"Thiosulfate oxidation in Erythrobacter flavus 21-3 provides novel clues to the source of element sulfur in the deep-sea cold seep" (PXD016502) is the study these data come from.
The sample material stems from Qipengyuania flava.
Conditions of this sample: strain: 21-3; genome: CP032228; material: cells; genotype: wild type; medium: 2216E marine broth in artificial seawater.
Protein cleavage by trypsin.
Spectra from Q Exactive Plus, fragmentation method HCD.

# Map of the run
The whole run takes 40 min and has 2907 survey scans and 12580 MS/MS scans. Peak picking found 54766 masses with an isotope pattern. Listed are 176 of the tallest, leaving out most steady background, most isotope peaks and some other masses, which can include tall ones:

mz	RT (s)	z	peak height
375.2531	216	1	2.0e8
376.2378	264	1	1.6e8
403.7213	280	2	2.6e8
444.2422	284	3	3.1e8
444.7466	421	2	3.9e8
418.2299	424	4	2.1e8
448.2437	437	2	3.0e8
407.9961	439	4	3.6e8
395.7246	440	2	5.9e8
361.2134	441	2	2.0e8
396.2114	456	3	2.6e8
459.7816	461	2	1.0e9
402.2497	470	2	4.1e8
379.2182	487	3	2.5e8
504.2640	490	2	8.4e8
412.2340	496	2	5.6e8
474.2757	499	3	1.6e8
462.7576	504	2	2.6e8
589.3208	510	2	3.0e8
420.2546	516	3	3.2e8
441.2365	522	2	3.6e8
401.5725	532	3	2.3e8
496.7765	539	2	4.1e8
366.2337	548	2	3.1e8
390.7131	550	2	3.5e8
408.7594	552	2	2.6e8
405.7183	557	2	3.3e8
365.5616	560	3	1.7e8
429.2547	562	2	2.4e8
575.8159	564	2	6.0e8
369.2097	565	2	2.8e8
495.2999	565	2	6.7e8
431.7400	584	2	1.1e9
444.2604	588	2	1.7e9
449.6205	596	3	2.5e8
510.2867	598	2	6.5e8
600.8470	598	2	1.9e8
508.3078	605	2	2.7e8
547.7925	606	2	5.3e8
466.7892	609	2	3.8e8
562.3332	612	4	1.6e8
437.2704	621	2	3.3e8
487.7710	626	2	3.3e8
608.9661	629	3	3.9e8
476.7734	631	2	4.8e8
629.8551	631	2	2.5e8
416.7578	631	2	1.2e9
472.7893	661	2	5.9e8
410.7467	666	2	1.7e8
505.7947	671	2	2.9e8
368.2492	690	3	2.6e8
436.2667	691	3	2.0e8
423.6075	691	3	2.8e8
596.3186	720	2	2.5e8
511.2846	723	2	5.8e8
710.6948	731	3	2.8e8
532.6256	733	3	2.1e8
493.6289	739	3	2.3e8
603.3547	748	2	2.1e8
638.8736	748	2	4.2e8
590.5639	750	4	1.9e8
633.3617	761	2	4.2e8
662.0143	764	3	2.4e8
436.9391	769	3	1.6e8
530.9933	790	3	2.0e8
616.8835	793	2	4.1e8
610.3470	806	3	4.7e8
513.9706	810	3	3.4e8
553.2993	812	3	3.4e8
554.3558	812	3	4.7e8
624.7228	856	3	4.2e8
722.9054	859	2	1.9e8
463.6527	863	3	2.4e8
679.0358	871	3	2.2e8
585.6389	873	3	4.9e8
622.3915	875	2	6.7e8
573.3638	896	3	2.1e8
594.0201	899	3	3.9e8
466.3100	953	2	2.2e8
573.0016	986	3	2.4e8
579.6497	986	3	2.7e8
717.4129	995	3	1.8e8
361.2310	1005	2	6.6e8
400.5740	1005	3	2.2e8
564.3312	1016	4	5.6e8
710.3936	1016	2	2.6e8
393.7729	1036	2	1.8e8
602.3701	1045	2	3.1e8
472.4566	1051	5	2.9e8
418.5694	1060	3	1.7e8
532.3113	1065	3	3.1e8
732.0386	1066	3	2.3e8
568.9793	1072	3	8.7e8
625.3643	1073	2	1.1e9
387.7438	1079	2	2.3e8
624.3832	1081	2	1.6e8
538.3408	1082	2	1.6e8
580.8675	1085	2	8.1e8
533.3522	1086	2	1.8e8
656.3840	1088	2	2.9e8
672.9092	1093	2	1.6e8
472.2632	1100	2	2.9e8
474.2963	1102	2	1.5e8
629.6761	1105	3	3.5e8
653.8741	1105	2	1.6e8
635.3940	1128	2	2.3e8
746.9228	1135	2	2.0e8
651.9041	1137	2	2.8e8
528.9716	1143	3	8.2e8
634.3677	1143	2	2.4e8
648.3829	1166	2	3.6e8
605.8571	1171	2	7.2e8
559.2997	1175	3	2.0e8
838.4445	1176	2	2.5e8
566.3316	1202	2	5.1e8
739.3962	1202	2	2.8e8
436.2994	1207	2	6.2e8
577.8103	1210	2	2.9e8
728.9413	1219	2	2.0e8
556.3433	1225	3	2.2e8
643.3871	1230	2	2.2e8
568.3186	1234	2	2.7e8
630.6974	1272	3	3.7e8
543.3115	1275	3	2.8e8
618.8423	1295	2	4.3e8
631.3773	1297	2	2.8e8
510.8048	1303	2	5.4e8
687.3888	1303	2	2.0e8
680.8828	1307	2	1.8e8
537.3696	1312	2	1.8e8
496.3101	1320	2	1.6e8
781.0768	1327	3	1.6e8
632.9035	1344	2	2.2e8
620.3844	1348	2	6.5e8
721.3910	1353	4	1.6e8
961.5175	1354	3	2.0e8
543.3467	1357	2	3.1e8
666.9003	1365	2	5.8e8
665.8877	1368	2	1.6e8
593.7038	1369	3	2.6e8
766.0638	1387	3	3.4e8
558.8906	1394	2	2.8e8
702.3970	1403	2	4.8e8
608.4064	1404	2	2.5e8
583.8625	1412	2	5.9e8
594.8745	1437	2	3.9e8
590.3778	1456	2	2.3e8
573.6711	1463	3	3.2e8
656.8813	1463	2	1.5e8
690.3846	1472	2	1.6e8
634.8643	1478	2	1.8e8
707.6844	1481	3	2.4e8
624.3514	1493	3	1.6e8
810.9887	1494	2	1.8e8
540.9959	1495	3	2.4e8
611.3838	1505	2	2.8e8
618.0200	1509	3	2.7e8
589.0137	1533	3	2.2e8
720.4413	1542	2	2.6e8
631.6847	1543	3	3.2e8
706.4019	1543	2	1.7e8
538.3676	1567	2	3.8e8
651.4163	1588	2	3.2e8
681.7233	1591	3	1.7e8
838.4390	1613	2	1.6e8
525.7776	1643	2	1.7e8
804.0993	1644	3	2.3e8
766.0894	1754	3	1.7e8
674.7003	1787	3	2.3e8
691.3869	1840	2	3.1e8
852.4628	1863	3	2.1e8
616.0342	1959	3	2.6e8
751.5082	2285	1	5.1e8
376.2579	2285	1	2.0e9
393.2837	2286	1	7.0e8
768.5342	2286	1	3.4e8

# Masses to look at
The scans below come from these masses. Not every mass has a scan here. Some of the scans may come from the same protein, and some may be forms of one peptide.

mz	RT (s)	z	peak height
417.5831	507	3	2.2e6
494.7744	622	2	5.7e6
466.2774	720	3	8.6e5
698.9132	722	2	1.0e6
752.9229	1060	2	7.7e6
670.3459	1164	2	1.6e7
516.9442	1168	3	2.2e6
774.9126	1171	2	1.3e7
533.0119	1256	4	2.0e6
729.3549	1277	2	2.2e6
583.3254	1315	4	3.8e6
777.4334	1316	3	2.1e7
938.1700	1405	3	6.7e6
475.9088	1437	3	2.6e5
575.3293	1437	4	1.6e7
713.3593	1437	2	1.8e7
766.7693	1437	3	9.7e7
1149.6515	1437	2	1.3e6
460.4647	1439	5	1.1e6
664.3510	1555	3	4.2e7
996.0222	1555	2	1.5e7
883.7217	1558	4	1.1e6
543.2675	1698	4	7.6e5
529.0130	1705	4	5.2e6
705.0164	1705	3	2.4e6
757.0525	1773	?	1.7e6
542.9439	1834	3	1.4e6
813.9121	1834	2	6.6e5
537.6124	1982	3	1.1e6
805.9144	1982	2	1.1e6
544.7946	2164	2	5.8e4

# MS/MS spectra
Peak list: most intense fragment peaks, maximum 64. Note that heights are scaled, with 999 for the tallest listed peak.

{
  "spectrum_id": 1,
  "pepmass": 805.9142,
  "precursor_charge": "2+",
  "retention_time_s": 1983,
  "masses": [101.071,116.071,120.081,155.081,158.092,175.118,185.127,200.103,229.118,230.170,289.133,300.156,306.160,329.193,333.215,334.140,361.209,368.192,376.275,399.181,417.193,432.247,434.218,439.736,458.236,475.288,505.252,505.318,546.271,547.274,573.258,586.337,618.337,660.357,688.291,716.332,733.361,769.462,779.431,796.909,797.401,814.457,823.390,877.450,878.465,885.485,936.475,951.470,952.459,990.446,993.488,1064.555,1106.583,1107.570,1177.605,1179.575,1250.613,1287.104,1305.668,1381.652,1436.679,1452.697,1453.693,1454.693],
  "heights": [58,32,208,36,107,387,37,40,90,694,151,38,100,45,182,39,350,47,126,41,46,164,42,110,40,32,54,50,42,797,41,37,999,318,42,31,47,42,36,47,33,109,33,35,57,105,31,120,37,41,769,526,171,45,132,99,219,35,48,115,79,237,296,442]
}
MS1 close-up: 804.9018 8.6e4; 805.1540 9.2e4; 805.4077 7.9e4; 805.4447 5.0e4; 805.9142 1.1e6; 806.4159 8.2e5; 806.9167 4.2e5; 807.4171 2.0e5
Peak labels: Q immonium (101.071), F immonium (120.081), y1-NH3+ (158.092), y1+ (175.118), internal LA (185.127), internal AQ (200.103), internal DL (229.118), tag ion (230.170), y2-NH3+ (289.133), internal ADL (300.156), y2+ (306.160), a1+ (333.215), internal FAD (334.140), b1+ (361.209), y3-NH3+ (417.193), b2+ (432.247), y3+ (434.218), y4+ (505.252), b3+ (547.274), y5+ (618.337), b4+ (660.357), y6-NH3+ (716.332), y6+ (733.361), parent-H2O++ (796.909), parent-NH3++ (797.401), b6+ (878.465), y8+ (951.470), b7+ (993.488), y9+ (1064.555), b8+ (1106.583), b9+ (1177.605), y10+ (1179.575), y11+ (1250.613), b10+ (1305.668)
Sequences that fit:
* [+229.1629]-MADLFADLAQMR (confidence 99%)
Protein: Acyl-CoA dehydrogenase (D0Y83_14610, A0A5P6NE96, Qipengyuania flava)

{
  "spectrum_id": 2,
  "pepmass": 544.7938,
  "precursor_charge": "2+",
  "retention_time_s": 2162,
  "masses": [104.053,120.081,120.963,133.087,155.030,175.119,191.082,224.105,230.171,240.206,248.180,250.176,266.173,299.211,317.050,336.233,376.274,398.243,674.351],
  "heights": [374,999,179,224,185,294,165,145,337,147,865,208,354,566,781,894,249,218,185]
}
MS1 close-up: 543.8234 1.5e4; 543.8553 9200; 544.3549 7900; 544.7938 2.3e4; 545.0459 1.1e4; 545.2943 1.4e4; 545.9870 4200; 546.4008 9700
Peak labels: no assignments
Sequences that fit: unidentified

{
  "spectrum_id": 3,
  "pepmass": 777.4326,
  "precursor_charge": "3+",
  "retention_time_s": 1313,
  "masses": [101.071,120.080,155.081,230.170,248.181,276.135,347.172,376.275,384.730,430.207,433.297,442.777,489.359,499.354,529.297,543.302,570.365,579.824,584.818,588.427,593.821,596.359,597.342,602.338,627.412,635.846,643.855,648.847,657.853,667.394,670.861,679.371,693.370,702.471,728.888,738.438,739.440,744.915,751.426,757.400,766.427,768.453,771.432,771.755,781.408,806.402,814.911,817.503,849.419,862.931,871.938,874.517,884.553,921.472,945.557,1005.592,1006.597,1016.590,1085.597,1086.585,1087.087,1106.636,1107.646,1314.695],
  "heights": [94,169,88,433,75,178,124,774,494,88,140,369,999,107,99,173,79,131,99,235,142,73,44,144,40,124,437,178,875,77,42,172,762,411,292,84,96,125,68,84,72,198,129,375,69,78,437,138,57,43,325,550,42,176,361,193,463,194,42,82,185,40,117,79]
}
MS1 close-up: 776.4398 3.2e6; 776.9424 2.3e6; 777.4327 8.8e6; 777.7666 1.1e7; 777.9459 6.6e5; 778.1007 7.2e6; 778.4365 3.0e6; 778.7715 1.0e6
Peak labels: Q immonium (101.071), internal PG (155.081), tag ion (230.170), y1+ (376.275), b5++ (384.730), y2+ (489.359), b2+ (499.354), b7++ (543.302), b8-H2O++ (584.818), y3+ (588.427), b8++ (593.821), b9-H2O++ (648.847), b9++ (657.853), b10++ (693.370), y4+ (702.471), b11++ (728.888), b5-NH3+ (751.426), b12++ (757.400), b5+ (768.453), parent-H2O+++ (771.432), parent-NH3+++ (771.755), b13-NH3++ (806.402), b13++ (814.911), y5+ (817.503), b14-H2O++ (862.931), b14++ (871.938), y6+ (874.517), b15++ (921.472), y7+ (945.557), y8+ (1016.590), b7+ (1085.597), b9+ (1314.695)
Sequences that fit:
* [+229.1629]-LRPGDVW[+31.9898]TQAAGDNVLK[+229.1629] (confidence 90%)
Protein: Outer membrane protein assembly factor BamA (bamA, A0A3T1CHV0, Qipengyuania flava)

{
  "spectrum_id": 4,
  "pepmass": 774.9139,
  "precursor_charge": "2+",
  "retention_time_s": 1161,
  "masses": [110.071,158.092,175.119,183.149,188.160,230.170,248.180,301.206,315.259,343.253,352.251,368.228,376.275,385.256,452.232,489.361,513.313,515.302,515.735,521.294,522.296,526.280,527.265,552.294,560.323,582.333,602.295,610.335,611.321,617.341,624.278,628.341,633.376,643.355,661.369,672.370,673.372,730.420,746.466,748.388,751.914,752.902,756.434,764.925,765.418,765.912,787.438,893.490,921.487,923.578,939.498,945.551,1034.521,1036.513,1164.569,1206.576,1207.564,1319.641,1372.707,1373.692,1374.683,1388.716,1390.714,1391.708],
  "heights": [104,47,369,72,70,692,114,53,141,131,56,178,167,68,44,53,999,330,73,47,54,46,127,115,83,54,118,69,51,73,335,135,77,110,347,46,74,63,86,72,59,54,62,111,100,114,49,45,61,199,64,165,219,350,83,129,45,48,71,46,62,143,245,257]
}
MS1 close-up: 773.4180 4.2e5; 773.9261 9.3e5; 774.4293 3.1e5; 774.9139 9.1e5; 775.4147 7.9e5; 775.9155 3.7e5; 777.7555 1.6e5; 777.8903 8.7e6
Peak labels: y1-NH3+ (158.092), y1+ (175.119), tag ion (230.170), a1+ (315.259), b1+ (343.253), y3-NH3+ (368.228), y3+ (385.256), y5+ (513.313), b3+ (515.302), y6+ (628.341), b5+ (673.372), parent-H2O++ (765.912), a7+ (893.490), b7+ (921.487), y10+ (1034.521), b8+ (1036.513), b10+ (1164.569), y12+ (1206.576)
Sequences that fit:
* [+229.1629]-IGDGTTFN[+0.9840]GAPIR (confidence 99%)
Protein: Histidinol phosphate phosphatase (D0Y83_02385, A0A5P6N8A7, Qipengyuania flava)

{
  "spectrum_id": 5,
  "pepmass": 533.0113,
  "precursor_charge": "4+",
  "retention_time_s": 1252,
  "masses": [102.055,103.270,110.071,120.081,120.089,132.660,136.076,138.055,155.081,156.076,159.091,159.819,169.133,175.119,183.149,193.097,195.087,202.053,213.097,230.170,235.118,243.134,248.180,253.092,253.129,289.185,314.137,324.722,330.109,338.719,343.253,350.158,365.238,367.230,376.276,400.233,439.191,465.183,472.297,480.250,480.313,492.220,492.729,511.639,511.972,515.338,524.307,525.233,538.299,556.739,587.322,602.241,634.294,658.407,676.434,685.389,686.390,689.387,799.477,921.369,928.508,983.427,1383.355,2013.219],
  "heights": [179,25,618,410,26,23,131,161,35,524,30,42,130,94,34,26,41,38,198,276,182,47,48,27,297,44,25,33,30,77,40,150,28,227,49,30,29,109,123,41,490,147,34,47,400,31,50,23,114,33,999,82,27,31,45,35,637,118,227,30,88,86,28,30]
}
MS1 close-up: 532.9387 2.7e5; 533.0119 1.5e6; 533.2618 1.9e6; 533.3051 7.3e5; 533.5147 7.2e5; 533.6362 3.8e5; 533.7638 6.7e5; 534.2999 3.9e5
Peak labels: E immonium (102.055), H immonium (110.071), internal GP (155.081), y1+ (156.076), y2-H2O+ (195.087), y2+ (213.097), tag ion (230.170), internal LE (243.134), internal HD (253.092), b1+ (343.253), y3+ (350.158), y4+ (465.183), b2+ (472.297), y10++ (492.220), y11-H2O++ (556.739), b3+ (587.322), y5+ (602.241), b4+ (686.390), b5+ (799.477), b6+ (928.508)
Sequences that fit:
* [+229.1629]-LEDVLEAM[+15.9949]GGGPLHDHGH (confidence 99%)
Protein: Histidinol phosphate phosphatase (D0Y83_02385, A0A5P6N8A7, Qipengyuania flava)

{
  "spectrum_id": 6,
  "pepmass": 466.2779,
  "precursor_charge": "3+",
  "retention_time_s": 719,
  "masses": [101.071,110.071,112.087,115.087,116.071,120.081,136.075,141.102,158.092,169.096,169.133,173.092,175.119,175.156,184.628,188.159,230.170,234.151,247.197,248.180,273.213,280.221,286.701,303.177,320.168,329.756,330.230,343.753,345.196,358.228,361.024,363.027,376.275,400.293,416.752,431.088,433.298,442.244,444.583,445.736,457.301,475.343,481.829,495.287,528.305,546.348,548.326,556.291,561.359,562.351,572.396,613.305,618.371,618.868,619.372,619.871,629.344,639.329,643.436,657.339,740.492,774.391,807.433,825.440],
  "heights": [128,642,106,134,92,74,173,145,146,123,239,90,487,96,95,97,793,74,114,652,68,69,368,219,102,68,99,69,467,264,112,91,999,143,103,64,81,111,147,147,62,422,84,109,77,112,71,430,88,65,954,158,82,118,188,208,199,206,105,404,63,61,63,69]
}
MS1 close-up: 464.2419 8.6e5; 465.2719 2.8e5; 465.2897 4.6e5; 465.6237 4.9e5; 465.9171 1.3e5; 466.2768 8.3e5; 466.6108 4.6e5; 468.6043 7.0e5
Peak labels: tag ion (230.170), y3++ (286.701), b1+ (345.196), y1+ (376.275), b2+ (442.244), y2+ (475.343), b3+ (556.291), y3+ (572.396), a4+ (629.344), b4-H2O+ (639.329), y4+ (643.436), b4+ (657.339), y5+ (740.492)
Sequences that fit:
* [+229.1629]-DPNTPAPVK[+229.1629] (confidence 99%)
Protein: 2-polyprenylphenol 6-hydroxylase (ubiB, A0A5P6NC19, Qipengyuania flava)

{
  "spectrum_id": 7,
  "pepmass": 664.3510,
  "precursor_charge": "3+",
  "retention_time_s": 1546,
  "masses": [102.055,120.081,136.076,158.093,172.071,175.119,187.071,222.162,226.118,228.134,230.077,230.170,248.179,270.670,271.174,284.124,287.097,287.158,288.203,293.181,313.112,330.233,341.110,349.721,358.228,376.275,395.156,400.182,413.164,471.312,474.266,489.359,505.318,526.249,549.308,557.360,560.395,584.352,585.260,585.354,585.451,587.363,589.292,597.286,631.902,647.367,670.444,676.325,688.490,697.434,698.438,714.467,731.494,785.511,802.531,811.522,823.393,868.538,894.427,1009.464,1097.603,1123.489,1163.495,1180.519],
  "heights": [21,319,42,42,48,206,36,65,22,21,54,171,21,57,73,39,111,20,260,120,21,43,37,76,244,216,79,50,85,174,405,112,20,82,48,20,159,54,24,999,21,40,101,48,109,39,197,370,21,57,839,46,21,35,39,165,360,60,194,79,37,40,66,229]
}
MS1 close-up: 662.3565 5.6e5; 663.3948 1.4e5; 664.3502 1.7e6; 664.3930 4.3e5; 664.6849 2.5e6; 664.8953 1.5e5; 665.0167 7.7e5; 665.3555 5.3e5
Peak labels: E immonium (102.055), F immonium (120.081), y1-NH3+ (158.093), internal GN (172.071), y1+ (175.119), internal DA (187.071), internal IN (228.134), internal ND (230.077), tag ion (230.170), y2-NH3+ (271.174), internal GND (287.097), y2+ (288.203), a1+ (330.233), b1+ (358.228), internal IGND (400.182), b2+ (471.312), y4+ (474.266), a3+ (557.360), b3+ (585.354), y5+ (589.292), a4+ (670.444), y6+ (676.325), b4+ (698.438), b5+ (811.522), y7+ (823.393), b6+ (868.538), y8+ (894.427), y9+ (1009.464), b8+ (1097.603), y10+ (1123.489), y11-NH3+ (1163.495), y11+ (1180.519)
Sequences that fit:
* [+229.1629]-QINIIGNDAFSDGELR (confidence 99%)
Protein: Outer membrane protein assembly factor BamA (bamA, A0A3T1CHV0, Qipengyuania flava)

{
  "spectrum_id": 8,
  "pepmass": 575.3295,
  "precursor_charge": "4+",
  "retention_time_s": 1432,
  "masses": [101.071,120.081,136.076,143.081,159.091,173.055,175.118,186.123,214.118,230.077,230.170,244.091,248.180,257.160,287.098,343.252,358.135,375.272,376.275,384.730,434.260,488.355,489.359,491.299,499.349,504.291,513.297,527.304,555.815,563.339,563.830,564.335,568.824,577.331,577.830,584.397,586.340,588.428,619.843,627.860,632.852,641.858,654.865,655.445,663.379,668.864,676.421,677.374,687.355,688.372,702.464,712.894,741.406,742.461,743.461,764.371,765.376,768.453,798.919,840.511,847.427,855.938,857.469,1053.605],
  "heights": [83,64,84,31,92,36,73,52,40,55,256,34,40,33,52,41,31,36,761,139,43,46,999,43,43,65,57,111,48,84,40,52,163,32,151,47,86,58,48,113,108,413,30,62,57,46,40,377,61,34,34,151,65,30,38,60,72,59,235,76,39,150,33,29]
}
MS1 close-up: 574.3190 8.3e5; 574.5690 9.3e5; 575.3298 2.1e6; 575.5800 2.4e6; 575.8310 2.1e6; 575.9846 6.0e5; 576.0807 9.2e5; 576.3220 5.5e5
Compared with scan 3, this peptide measures about 31.99 Da lighter. Recurring here: scan 3's b2+, b5+, b5++, y1+, y2+, y3+ and y4+. Shifted by that mass, divided by the ion's charge: that scan's b7+ to 1053.605, b7++ to 527.304, b8++ to 577.830, b9++ to 641.858, b10++ to 677.374.
Peak labels: Q immonium (101.071), internal AA (143.081), W immonium (159.091), internal GD (173.055), internal NV-CO (186.123), internal NV (214.118), internal DN (230.077), tag ion (230.170), internal AGD (244.091), internal GDN (287.098), b1+ (343.252), internal AGDN (358.135), y1+ (376.275), b5++ (384.730), b6++ (434.260), y2+ (489.359), b2+ (499.349), b7++ (527.304), b8-H2O++ (568.824), b8++ (577.830), y3+ (588.428), b9-H2O++ (632.852), b9++ (641.858), b10-NH3++ (668.864), b10++ (677.374), y4+ (702.464), b11++ (712.894), b12++ (741.406), b5+ (768.453), b13++ (798.919), b14-NH3++ (847.427), b14++ (855.938), b7+ (1053.605)
Sequences that fit:
* [+229.1629]-LRPGDVWTQAAGDNVLK[+229.1629] (confidence 99%)
Protein: Outer membrane protein assembly factor BamA (bamA, A0A3T1CHV0, Qipengyuania flava)

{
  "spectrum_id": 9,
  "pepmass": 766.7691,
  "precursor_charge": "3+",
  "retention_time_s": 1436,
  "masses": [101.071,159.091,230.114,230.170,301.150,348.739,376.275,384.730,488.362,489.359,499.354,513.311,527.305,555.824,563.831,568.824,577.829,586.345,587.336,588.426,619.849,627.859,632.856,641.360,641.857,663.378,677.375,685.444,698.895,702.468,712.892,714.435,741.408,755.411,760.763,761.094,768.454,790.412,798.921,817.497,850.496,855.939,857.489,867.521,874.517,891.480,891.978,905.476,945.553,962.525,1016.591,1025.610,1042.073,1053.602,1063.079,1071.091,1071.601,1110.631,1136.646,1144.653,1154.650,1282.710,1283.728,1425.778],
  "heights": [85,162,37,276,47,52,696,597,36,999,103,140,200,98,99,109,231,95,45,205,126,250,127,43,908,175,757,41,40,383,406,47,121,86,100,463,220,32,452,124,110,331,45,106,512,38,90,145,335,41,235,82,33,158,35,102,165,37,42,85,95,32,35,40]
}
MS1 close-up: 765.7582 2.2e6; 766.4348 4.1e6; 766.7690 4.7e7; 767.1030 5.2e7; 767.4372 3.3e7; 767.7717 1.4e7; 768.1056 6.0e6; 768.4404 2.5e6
Same neutral mass as scan 8, in a different charge state and at about the same time. Shared peaks include scan 8's b11++, b12++, b13++, b14++, y1+, y2+, y3+ and y4+.
Peak labels: Q immonium (101.071), W immonium (159.091), internal TQ (230.114), tag ion (230.170), internal TQA (301.150), y1+ (376.275), b5++ (384.730), y2+ (489.359), b2+ (499.354), b7++ (527.305), b8-H2O++ (568.824), b8++ (577.829), y3+ (588.426), b9-H2O++ (632.856), b9++ (641.857), b10++ (677.375), y4-NH3+ (685.444), y4+ (702.468), b11++ (712.892), b12++ (741.408), parent-H2O+++ (760.763), parent-NH3+++ (761.094), b5+ (768.454), b13-NH3++ (790.412), b13++ (798.921), y5+ (817.497), b6-NH3+ (850.496), b14++ (855.939), y6-NH3+ (857.489), b6+ (867.521), y6+ (874.517), b15++ (905.476), y7+ (945.553), y8+ (1016.591), a7+ (1025.610), b7+ (1053.602), b8-H2O+ (1136.646), y9+ (1144.653), b8+ (1154.650), b9+ (1282.710)
Sequences that fit:
* [+229.1629]-LRPGDVWTQAAGDNVLK[+229.1629] (confidence 99%)
Protein: Outer membrane protein assembly factor BamA (bamA, A0A3T1CHV0, Qipengyuania flava)

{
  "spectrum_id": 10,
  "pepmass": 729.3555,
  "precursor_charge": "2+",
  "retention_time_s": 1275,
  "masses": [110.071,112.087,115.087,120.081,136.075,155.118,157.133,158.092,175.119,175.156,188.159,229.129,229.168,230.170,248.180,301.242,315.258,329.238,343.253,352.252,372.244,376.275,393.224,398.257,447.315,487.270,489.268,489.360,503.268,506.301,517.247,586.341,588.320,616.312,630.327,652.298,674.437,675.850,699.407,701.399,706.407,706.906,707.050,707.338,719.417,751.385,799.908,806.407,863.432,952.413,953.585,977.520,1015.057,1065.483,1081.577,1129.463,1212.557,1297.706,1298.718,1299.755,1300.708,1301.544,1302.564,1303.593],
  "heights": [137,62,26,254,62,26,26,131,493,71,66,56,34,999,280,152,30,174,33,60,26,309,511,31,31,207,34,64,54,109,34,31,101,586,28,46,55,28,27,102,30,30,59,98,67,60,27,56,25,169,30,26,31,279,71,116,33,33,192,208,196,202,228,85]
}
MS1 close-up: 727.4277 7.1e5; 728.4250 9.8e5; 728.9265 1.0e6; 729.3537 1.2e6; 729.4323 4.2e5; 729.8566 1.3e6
Peak labels: R-NH3 immonium (112.087), F immonium (120.081), y1-NH3+ (158.092), y1+ (175.119), y2-NH3+ (229.129), tag ion (230.170), a1+ (301.242), b1+ (329.238), y3+ (393.224), b2+ (489.268), y6+ (652.298), b3+ (707.338), b4+ (806.407), b5+ (863.432), y8-NH3+ (952.413), b7+ (1065.483), y9+ (1129.463), b8+ (1212.557)
Sequences that fit:
* [+229.1629]-VC[+57.0215]W[+31.9898]VGSDFAR (confidence 90%)
Protein: Nucleoside triphosphate pyrophosphatase (D0Y83_02990, A0A5P6N8K6, Qipengyuania flava)

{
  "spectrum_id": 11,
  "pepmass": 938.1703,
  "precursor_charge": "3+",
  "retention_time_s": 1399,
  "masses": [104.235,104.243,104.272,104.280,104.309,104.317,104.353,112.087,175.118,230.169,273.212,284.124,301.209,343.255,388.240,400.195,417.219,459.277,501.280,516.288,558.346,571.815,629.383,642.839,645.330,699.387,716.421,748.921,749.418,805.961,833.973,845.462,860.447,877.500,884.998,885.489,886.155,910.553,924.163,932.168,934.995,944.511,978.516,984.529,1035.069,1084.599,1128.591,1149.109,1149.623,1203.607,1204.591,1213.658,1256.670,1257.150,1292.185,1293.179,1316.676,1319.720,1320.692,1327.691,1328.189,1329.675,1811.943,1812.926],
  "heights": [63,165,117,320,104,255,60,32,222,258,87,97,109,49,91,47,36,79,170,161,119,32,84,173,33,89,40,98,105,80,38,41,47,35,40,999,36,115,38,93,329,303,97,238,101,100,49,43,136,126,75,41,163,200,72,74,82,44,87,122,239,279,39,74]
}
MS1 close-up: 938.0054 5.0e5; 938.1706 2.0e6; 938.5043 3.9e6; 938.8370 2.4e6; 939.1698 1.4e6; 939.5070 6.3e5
Peak labels: R-NH3 immonium (112.087), y1+ (175.118), tag ion (230.169), a1+ (273.212), internal PGE (284.124), b1+ (301.209), b2+ (388.240), y4-NH3+ (400.195), y4+ (417.219), b3+ (459.277), b8++ (501.280), y5+ (516.288), b4+ (558.346), b5+ (629.383), b11++ (642.839), y6+ (645.330), b12++ (699.387), b6+ (716.421), b13++ (748.921), b13++ isotope (749.418), b15++ (833.973), b7+ (845.462), b16++ (877.500), parent-H2O+++ (932.168), b17++ (934.995), y9+ (944.511), b18++ (978.516), y19++ (984.529), b19++ (1035.069), b20++ (1084.599), b21++ (1149.109), y12+ (1203.607), y25++ (1256.670), y13+ (1316.676), b25++ (1319.720), y18+ (1811.943)
Sequences that fit:
* [+229.1629]-ASAVASERPGELVLGSDSLVEVGGQR (confidence 99%)
Protein: Nucleoside triphosphate pyrophosphatase (D0Y83_02990, A0A5P6N8K6, Qipengyuania flava)

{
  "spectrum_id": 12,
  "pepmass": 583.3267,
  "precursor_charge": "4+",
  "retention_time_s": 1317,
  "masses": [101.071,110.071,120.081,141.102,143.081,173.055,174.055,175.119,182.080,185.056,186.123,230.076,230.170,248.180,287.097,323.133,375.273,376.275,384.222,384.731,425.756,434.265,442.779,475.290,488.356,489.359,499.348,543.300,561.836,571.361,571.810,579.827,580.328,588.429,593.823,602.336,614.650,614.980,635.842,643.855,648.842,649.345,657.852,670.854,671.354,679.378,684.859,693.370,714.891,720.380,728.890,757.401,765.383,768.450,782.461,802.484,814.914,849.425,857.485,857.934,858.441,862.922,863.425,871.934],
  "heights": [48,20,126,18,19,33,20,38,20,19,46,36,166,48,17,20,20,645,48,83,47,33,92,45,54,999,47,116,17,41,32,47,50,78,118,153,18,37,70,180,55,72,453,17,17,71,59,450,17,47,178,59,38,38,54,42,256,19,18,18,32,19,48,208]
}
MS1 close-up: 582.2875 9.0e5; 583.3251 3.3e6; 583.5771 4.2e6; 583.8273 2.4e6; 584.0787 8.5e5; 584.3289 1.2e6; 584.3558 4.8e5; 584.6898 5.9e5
The same neutral mass as scan 3, at another charge and at about the same time. Recurring here: that scan's b10++, b11++, b12++, b13++, b14++, y1+, y2+ and y3+.
Peak labels: Q immonium (101.071), internal AA (143.081), internal GD (173.055), internal DN (230.076), tag ion (230.170), internal GDN (287.097), y1+ (376.275), b5++ (384.731), b6-NH3++ (425.756), b6++ (434.265), y2+ (489.359), b7++ (543.300), y3+ (588.429), b8++ (593.823), b9-H2O++ (648.842), b9-NH3++ (649.345), b9++ (657.852), b10-NH3++ (684.859), b10++ (693.370), b11-NH3++ (720.380), b11++ (728.890), b12++ (757.401), b5+ (768.450), b13++ (814.914), y6-NH3+ (857.485), b14-H2O++ (862.922), b14-NH3++ (863.425), b14++ (871.934)
Sequences that fit:
* [+229.1629]-LRPGDVW[+31.9898]TQAAGDNVLK[+229.1629] (confidence 90%)
Protein: Outer membrane protein assembly factor BamA (bamA, A0A3T1CHV0, Qipengyuania flava)

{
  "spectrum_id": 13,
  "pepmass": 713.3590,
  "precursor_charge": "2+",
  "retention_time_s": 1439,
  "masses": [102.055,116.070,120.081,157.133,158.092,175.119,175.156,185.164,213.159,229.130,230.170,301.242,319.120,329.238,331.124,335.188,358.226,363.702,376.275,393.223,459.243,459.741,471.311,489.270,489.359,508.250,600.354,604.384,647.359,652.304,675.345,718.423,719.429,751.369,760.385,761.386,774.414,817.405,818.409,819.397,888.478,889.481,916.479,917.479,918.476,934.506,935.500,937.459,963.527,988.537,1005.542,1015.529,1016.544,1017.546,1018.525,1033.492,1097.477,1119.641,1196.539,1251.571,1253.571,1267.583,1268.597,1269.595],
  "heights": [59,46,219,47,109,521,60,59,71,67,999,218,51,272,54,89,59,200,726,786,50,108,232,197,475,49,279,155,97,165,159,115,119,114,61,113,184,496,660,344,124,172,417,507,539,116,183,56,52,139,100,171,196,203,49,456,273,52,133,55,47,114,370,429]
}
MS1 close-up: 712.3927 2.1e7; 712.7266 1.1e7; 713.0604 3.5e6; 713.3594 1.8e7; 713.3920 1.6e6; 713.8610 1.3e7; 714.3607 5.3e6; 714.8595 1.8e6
Relative to scan 10, the neutral mass is about 31.99 Da lighter. Recurring here: scan 10's b1+, b2+, y1+, y3+ and y6+. Shifted by that mass: scan 10's b3+ to 675.345, b4+ to 774.414, b7+ to 1033.492, y9+ to 1097.477.
Peak labels: F immonium (120.081), y1-NH3+ (158.092), y1+ (175.119), y2-NH3+ (229.130), tag ion (230.170), a1+ (301.242), b1+ (329.238), y3+ (393.223), b2+ (489.270), y4+ (508.250), a3+ (647.359), y6+ (652.304), b3+ (675.345), y7+ (751.369), b4+ (774.414), b6+ (918.476), y8+ (937.459), b7+ (1033.492), y9+ (1097.477)
Sequences that fit:
* [+229.1629]-VC[+57.0215]WVGSDFAR (confidence 99%)
Protein: Nucleoside triphosphate pyrophosphatase (D0Y83_02990, A0A5P6N8K6, Qipengyuania flava)

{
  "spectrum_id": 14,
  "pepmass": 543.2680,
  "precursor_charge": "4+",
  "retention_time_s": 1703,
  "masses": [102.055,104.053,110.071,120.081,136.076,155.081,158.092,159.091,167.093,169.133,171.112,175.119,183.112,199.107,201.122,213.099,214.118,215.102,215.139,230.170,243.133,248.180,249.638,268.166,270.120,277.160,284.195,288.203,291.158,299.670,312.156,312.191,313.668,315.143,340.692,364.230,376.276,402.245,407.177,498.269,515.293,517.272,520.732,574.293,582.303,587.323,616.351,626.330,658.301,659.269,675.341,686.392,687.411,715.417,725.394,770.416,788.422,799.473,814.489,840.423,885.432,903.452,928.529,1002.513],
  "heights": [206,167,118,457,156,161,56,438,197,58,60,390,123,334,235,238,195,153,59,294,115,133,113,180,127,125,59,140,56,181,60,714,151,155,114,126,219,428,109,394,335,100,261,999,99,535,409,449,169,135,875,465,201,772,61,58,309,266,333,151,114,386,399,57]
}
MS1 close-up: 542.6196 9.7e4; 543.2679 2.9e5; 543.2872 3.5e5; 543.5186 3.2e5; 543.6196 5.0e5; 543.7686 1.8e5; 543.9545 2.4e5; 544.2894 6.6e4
Relative to scan 5, the neutral mass is about 41.03 Da heavier. Shared peaks include that scan's b3+, b4+, b5+ and b6+.
Peak labels: E immonium (102.055), M immonium (104.053), H immonium (110.071), y1+ (213.099), tag ion (230.170), y2+ (270.120), y3+ (407.177), y10++ (520.732), b3+ (587.323), y5+ (659.269), b4+ (686.392), b5+ (799.473), b6+ (928.529)
Sequences that fit:
* [+229.1629]-LEDVLEAMGGGPLHDHGH[+57.0215] (confidence 75%)
* another sequence or form (confidence 25%)
Protein: Histidinol phosphate phosphatase (D0Y83_02385, A0A5P6N8A7, Qipengyuania flava), if the peptide is right

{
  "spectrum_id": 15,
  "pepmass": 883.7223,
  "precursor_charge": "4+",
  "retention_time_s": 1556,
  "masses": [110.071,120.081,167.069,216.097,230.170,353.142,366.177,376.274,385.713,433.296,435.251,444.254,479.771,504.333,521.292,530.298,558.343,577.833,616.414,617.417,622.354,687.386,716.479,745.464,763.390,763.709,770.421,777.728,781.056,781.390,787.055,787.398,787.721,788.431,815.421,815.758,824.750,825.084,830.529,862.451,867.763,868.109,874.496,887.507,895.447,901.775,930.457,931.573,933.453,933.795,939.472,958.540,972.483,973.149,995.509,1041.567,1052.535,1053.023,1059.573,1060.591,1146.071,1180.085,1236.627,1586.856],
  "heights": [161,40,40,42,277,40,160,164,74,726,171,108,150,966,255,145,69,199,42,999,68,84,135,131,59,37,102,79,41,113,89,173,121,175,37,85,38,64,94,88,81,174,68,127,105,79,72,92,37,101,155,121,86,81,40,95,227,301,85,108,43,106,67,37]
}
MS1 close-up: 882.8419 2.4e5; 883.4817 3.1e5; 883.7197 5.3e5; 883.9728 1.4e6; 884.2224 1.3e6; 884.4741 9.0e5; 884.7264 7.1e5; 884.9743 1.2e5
Peak labels: H immonium (110.071), internal TN (216.097), tag ion (230.170), y1+ (376.274), y2+ (433.296), y3+ (504.333), b4+ (558.343), y4+ (617.417), b5+ (687.386), y5+ (716.479), b21+++ (763.390), b6-H2O+ (770.421), b22+++ (787.055), y21+++ (787.398), b6+ (788.431), b23+++ (824.750), b23+++ isotope (825.084), y6+ (830.529), b24+++ (867.763), b7+ (887.507), y7+ (931.573), b26+++ (939.472), b8+ (958.540), b27+++ (972.483), b9-H2O+ (1041.567), b19++ (1052.535), b9+ (1059.573), b22++ (1180.085), b23++ (1236.627), b14+ (1586.856)
Sequences that fit:
* [+229.1629]-LASGETVATLAVDEGAHHDPSAIETNVLAGK[+229.1629] (confidence 99%)
Protein: Acyl-CoA dehydrogenase (D0Y83_14610, A0A5P6NE96, Qipengyuania flava)

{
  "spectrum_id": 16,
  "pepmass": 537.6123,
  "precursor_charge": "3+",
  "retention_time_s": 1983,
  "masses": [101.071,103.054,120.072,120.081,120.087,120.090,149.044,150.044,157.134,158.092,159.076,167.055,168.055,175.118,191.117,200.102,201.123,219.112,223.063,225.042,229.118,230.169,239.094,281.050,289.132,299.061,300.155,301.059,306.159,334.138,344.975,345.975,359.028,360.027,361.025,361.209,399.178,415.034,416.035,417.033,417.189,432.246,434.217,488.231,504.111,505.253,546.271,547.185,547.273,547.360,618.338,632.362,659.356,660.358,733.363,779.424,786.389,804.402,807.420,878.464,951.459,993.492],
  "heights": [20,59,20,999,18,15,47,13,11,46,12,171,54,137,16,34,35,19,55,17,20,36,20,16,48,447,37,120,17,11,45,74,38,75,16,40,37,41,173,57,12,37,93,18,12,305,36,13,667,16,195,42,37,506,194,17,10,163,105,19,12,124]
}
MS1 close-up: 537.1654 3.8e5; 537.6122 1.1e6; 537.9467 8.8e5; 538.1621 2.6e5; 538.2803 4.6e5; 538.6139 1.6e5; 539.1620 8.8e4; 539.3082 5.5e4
The same neutral mass as scan 1, at another charge and at about the same time. Shared peaks include that scan's b6+, b7+, y1+, y2+, y3+, y4+, y5+ and y6+.
Peak labels: Q immonium (101.071), F immonium (120.081), y1-NH3+ (158.092), y1+ (175.118), internal FA-CO (191.117), internal AQ (200.102), internal DL-CO (201.123), internal FA (219.112), internal DL (229.118), tag ion (230.169), y2-NH3+ (289.132), internal ADL (300.155), y2+ (306.159), internal FAD (334.138), b1+ (361.209), y3-NH3+ (417.189), b2+ (432.246), y3+ (434.217), y4-NH3+ (488.231), y4+ (505.253), b3+ (547.273), y5+ (618.338), a4+ (632.362), b4+ (660.358), y6+ (733.363), y7-H2O+ (786.389), y7+ (804.402), b5+ (807.420), b6+ (878.464), b7+ (993.492)
Sequences that fit:
* [+229.1629]-MADLFADLAQMR (confidence 99%)
Protein: Acyl-CoA dehydrogenase (D0Y83_14610, A0A5P6NE96, Qipengyuania flava)

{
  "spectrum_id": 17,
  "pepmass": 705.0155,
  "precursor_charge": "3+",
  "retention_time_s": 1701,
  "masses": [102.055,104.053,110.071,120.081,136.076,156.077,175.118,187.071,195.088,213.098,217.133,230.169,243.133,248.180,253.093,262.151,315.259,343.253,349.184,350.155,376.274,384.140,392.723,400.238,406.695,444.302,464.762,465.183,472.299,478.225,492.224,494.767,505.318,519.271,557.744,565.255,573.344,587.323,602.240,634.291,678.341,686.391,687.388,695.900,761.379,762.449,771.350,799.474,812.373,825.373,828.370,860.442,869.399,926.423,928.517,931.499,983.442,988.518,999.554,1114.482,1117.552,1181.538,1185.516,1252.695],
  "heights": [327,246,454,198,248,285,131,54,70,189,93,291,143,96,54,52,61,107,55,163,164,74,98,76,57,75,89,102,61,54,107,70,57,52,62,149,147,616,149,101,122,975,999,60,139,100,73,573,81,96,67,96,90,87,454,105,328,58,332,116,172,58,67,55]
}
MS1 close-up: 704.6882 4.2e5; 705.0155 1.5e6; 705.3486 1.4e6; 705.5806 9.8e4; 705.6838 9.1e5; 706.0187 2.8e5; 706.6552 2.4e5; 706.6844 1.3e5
Against scan 5, this peptide measures about 15.99 Da lighter. The peaks in common include scan 5's b5+, b6+, y1+, y2+, y3+, y4+, y5+ and y10++.
Peak labels: E immonium (102.055), M immonium (104.053), H immonium (110.071), y1+ (156.077), y2-H2O+ (195.088), y2+ (213.098), tag ion (230.169), internal LE (243.133), internal HD (253.093), a1+ (315.259), b1+ (343.253), y3+ (350.155), y7++ (406.695), a2+ (444.302), y4+ (465.183), b2+ (472.299), y10++ (492.224), y11++ (557.744), b3+ (587.323), y5+ (602.240), b4+ (686.391), b5+ (799.474), y7+ (812.373), y8+ (869.399), y9+ (926.423), b6+ (928.517), y10+ (983.442), b7+ (999.554), y11+ (1114.482), y12+ (1185.516)
Sequences that fit:
* [+229.1629]-LEDVLEAMGGGPLHDHGH (confidence 99%)
Protein: Histidinol phosphate phosphatase (D0Y83_02385, A0A5P6N8A7, Qipengyuania flava)

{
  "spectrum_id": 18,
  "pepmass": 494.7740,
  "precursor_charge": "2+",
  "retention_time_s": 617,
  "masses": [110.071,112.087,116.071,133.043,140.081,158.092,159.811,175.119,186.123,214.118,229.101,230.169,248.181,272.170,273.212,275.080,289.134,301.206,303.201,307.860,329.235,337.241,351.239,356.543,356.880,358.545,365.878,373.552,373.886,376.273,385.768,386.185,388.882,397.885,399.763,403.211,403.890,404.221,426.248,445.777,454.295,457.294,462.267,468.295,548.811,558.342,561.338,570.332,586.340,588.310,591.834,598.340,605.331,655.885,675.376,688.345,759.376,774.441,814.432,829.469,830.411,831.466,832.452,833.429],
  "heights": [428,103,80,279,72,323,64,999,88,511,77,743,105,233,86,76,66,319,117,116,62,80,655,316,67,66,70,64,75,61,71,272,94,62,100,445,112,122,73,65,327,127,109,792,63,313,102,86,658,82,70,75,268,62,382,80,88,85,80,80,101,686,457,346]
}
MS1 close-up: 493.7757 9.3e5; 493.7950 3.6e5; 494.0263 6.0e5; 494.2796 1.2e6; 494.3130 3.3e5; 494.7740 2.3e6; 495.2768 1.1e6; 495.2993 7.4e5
Peak labels: R-NH3 immonium (112.087), y1-NH3+ (158.092), y1+ (175.119), tag ion (230.169), a1+ (273.212), y2-NH3+ (289.134), b1+ (301.206), y3-NH3+ (386.185), y3+ (403.211), b3+ (457.294), a4+ (558.342), b4+ (586.340), y6+ (688.345), b6+ (814.432)
Sequences that fit:
* [+229.1629]-AVGEPMR (confidence 45%)
* another sequence or form (confidence 55%)
Protein: 2-polyprenylphenol 6-hydroxylase (ubiB, A0A5P6NC19, Qipengyuania flava), if the peptide is right

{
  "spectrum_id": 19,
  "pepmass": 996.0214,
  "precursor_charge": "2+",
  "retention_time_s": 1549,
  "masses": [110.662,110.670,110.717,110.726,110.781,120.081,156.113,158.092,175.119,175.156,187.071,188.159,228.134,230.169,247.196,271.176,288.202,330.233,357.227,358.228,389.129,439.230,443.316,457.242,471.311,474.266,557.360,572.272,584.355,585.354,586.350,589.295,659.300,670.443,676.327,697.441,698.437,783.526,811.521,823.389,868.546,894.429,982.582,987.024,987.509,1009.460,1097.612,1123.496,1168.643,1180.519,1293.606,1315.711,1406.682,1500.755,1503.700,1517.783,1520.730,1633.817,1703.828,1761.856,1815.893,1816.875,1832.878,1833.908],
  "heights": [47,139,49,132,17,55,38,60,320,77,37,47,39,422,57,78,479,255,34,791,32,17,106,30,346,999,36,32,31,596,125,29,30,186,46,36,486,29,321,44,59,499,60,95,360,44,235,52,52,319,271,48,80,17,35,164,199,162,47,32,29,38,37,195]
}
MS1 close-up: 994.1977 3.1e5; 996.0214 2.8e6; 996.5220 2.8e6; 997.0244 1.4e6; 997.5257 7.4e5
Same neutral mass as scan 7, in a different charge state and at about the same time. Shared peaks include scan 7's y4+, y5+, y6+, y7+, y8+, y9+, y10+ and y11+.
Peak labels: F immonium (120.081), y1-NH3+ (158.092), y1+ (175.119), internal DA (187.071), internal IN (228.134), tag ion (230.169), y2-NH3+ (271.176), y2+ (288.202), a1+ (330.233), b1+ (358.228), internal SDGE (389.129), a2+ (443.316), y4-NH3+ (457.242), b2+ (471.311), y4+ (474.266), a3+ (557.360), y5-NH3+ (572.272), b3+ (585.354), y5+ (589.295), y6-NH3+ (659.300), a4+ (670.443), y6+ (676.327), b4+ (698.437), a5+ (783.526), b5+ (811.521), y7+ (823.389), b6+ (868.546), y8+ (894.429), b7+ (982.582), parent-H2O++ (987.024), parent-NH3++ (987.509), y9+ (1009.460), b8+ (1097.612), y10+ (1123.496), b9+ (1168.643), y11+ (1180.519), y12+ (1293.606), b10+ (1315.711), y13+ (1406.682), b12-NH3+ (1500.755), y14-NH3+ (1503.700), b12+ (1517.783), y14+ (1520.730), y15+ (1633.817), b14+ (1703.828)
Sequences that fit:
* [+229.1629]-QINIIGNDAFSDGELR (confidence 99%)
Protein: Outer membrane protein assembly factor BamA (bamA, A0A3T1CHV0, Qipengyuania flava)

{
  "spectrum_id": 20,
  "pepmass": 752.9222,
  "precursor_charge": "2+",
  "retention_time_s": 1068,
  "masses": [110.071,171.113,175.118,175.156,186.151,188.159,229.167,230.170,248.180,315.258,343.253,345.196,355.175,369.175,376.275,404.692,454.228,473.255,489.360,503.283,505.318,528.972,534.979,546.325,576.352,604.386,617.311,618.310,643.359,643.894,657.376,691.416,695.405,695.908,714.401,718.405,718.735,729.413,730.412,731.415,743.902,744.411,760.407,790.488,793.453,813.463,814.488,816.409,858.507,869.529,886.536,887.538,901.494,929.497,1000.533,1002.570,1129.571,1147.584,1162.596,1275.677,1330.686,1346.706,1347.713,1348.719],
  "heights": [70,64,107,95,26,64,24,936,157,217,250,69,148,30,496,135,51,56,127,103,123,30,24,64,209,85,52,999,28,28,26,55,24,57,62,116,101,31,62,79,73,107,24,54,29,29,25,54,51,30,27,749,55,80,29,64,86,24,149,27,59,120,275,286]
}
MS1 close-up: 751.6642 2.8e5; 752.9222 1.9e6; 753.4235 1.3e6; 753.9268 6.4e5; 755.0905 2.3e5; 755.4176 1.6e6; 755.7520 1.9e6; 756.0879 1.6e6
Peak labels: tag ion (230.170), a1+ (315.258), b1+ (343.253), y1+ (376.275), b2+ (503.283), y2+ (505.318), y3+ (576.352), b3+ (618.310), parent-NH3++ (744.411), y5+ (790.488), b5+ (816.409), y6-H2O+ (869.529), y6+ (887.538), a6+ (901.494), b6+ (929.497), b7+ (1000.533), y7+ (1002.570), b8+ (1129.571), y8+ (1162.596)
Sequences that fit:
* [+229.1629]-IC[+57.0215]DPTIAEK[+229.1629] (confidence 99%)
Protein: NAD(P)/FAD-dependent oxidoreductase (D0Y83_00720, A0A222ES38, Qipengyuania flava)
Likely also present: [+229.1629]-DQVAAVSIDK[+229.1629] (2+, m/z 752.44): b2+ (473.255), y3+ (604.386), b4+ (643.359), y4+ (691.416), b5+ (714.401), b6+ (813.463)

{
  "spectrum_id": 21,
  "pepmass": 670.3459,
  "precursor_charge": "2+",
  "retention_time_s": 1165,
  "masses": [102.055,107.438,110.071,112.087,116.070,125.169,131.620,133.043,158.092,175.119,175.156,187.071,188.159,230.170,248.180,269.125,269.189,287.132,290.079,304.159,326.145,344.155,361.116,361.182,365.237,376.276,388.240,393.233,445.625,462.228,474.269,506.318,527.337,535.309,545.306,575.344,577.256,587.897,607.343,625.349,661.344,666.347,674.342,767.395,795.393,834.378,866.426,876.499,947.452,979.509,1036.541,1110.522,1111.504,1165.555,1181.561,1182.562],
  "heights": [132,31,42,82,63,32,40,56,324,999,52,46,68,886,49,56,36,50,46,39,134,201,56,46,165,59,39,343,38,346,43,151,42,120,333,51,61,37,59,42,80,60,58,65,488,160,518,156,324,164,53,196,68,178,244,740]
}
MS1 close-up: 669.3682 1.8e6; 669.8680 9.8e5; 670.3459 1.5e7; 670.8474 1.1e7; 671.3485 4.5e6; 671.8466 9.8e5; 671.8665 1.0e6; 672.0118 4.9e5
Peak labels: E immonium (102.055), R-NH3 immonium (112.087), C(cam) immonium (133.043), y1-NH3+ (158.092), y1+ (175.119), internal GE (187.071), tag ion (230.170), y2-NH3+ (287.132), internal C[+57.0215]E (290.079), y2+ (304.159), y3-NH3+ (344.155), internal C[+57.0215]EA (361.116), y3+ (361.182), a1+ (365.237), b1+ (393.233), y4+ (474.269), b2+ (506.318), y5+ (545.306), parent-H2O++ (661.344), b3+ (666.347), y6+ (674.342), a4+ (767.395), b4+ (795.393), y7+ (834.378), b5+ (866.426), y8+ (947.452), b6+ (979.509), b7+ (1036.541), b8+ (1165.555)
Sequences that fit:
* [+229.1629]-YLC[+57.0215]EAIGER (confidence 99%)
Protein: Outer membrane protein assembly factor BamA (bamA, A0A3T1CHV0, Qipengyuania flava)

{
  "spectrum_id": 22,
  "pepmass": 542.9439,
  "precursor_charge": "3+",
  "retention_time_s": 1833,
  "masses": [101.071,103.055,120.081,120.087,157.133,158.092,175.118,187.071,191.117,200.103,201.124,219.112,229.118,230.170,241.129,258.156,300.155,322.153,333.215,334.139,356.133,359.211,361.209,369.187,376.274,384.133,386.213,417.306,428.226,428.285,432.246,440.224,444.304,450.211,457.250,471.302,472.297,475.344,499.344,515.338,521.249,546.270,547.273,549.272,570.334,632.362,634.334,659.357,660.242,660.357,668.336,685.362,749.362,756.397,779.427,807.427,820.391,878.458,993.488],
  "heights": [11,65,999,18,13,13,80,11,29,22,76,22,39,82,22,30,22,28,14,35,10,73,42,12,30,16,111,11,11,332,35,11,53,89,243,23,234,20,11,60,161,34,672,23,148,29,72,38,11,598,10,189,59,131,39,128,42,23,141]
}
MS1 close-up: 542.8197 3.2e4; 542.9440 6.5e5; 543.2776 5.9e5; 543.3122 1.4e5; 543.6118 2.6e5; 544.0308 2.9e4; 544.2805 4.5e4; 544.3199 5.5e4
Compared with scan 16, the neutral mass is about 15.99 Da heavier. Recurring here: scan 16's b1+, b2+, b3+, b4+, b5+, b6+, b7+ and y1+. Shifted by that mass: that scan's y2+ to 322.153, y3+ to 450.211, y4+ to 521.249, y5+ to 634.334, y6+ to 749.362.
Peak labels: Q immonium (101.071), F immonium (120.081), y1-NH3+ (158.092), y1+ (175.118), internal AD (187.071), internal FA-CO (191.117), internal AQ (200.103), internal DL-CO (201.124), internal FA (219.112), internal DL (229.118), tag ion (230.170), y2-CH4SO+ (258.156), internal ADL (300.155), y2+ (322.153), a1+ (333.215), internal FAD (334.139), b1+ (361.209), y3-CH4SO+ (386.213), b2+ (432.246), y3+ (450.211), y4-CH4SO+ (457.250), y4+ (521.249), b3+ (547.273), y5-CH4SO+ (570.334), a4+ (632.362), y5+ (634.334), b4+ (660.357), y6-CH4SO+ (685.362), y6+ (749.362), y7-CH4SO+ (756.397), a5+ (779.427), b5+ (807.427), y7+ (820.391), b6+ (878.458), b7+ (993.488)
Sequences that fit:
* [+229.1629]-MADLFADLAQM[+15.9949]R (confidence 99%)
Protein: Acyl-CoA dehydrogenase (D0Y83_14610, A0A5P6NE96, Qipengyuania flava)

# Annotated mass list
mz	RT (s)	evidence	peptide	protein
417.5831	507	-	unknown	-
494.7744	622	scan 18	[+229.1629]-AVGEPMR (only a guess)	ubiB, if the peptide is right
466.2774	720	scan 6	[+229.1629]-DPNTPAPVK[+229.1629]	ubiB
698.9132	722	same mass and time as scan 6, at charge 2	[+229.1629]-DPNTPAPVK[+229.1629]	ubiB
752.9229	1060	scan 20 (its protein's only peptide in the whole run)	[+229.1629]-IC[+57.0215]DPTIAEK[+229.1629]	NAD(P)/FAD-dependent oxidoreductase (A0A222ES38) (rests on one peptide)
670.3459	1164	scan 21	[+229.1629]-YLC[+57.0215]EAIGER	bamA
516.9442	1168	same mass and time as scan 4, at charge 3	[+229.1629]-IGDGTTFN[+0.9840]GAPIR	Histidinol phosphate phosphatase (A0A5P6N8A7)
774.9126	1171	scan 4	[+229.1629]-IGDGTTFN[+0.9840]GAPIR	Histidinol phosphate phosphatase (A0A5P6N8A7)
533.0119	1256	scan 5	[+229.1629]-LEDVLEAM[+15.9949]GGGPLHDHGH	Histidinol phosphate phosphatase (A0A5P6N8A7)
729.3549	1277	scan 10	[+229.1629]-VC[+57.0215]W[+31.9898]VGSDFAR	Nucleoside triphosphate pyrophosphatase (A0A5P6N8K6)
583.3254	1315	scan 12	[+229.1629]-LRPGDVW[+31.9898]TQAAGDNVLK[+229.1629]	bamA
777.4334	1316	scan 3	[+229.1629]-LRPGDVW[+31.9898]TQAAGDNVLK[+229.1629]	bamA
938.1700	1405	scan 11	[+229.1629]-ASAVASERPGELVLGSDSLVEVGGQR	Nucleoside triphosphate pyrophosphatase (A0A5P6N8K6)
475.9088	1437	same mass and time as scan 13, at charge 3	[+229.1629]-VC[+57.0215]WVGSDFAR	Nucleoside triphosphate pyrophosphatase (A0A5P6N8K6)
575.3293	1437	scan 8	[+229.1629]-LRPGDVWTQAAGDNVLK[+229.1629]	bamA
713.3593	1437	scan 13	[+229.1629]-VC[+57.0215]WVGSDFAR	Nucleoside triphosphate pyrophosphatase (A0A5P6N8K6)
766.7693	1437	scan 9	[+229.1629]-LRPGDVWTQAAGDNVLK[+229.1629]	bamA
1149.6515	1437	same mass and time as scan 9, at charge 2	[+229.1629]-LRPGDVWTQAAGDNVLK[+229.1629]	bamA
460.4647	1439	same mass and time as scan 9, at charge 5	[+229.1629]-LRPGDVWTQAAGDNVLK[+229.1629]	bamA
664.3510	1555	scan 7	[+229.1629]-QINIIGNDAFSDGELR	bamA
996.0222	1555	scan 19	[+229.1629]-QINIIGNDAFSDGELR	bamA
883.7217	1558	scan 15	[+229.1629]-LASGETVATLAVDEGAHHDPSAIETNVLAGK[+229.1629]	Acyl-CoA dehydrogenase (A0A5P6NE96)
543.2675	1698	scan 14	[+229.1629]-LEDVLEAMGGGPLHDHGH[+57.0215] (uncertain)	Histidinol phosphate phosphatase (A0A5P6N8A7), if the peptide is right
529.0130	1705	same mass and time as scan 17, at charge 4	[+229.1629]-LEDVLEAMGGGPLHDHGH	Histidinol phosphate phosphatase (A0A5P6N8A7)
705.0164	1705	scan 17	[+229.1629]-LEDVLEAMGGGPLHDHGH	Histidinol phosphate phosphatase (A0A5P6N8A7)
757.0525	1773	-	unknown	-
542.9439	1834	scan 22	[+229.1629]-MADLFADLAQM[+15.9949]R	Acyl-CoA dehydrogenase (A0A5P6NE96)
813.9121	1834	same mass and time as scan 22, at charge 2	[+229.1629]-MADLFADLAQM[+15.9949]R	Acyl-CoA dehydrogenase (A0A5P6NE96)
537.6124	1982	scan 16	[+229.1629]-MADLFADLAQMR	Acyl-CoA dehydrogenase (A0A5P6NE96)
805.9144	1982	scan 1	[+229.1629]-MADLFADLAQMR	Acyl-CoA dehydrogenase (A0A5P6NE96)
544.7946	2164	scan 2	unknown	-

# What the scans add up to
- Scans 1, 15, 16 and 22: 2 peptides of Acyl-CoA dehydrogenase (D0Y83_14610, A0A5P6NE96, Qipengyuania flava). These scans cover residues 114-144 and 262-273 of its 356 residues.
- Scans 3, 7, 8, 9, 12, 19 and 21: 3 peptides of Outer membrane protein assembly factor BamA (bamA, A0A3T1CHV0, Qipengyuania flava). These scans cover residues 81-97, 209-224 and 596-604 of its 901 residues.
- Scans 4, 5 and 17: 2 peptides of Histidinol phosphate phosphatase (D0Y83_02385, A0A5P6N8A7, Qipengyuania flava). These scans cover residues 128-140 and 249-266 of its 266 residues. Scan 14 may belong here too.
- Scans 10, 11 and 13: 2 peptides of Nucleoside triphosphate pyrophosphatase (D0Y83_02990, A0A5P6N8K6, Qipengyuania flava). These scans cover residues 62-87 and 123-132 of its 201 residues.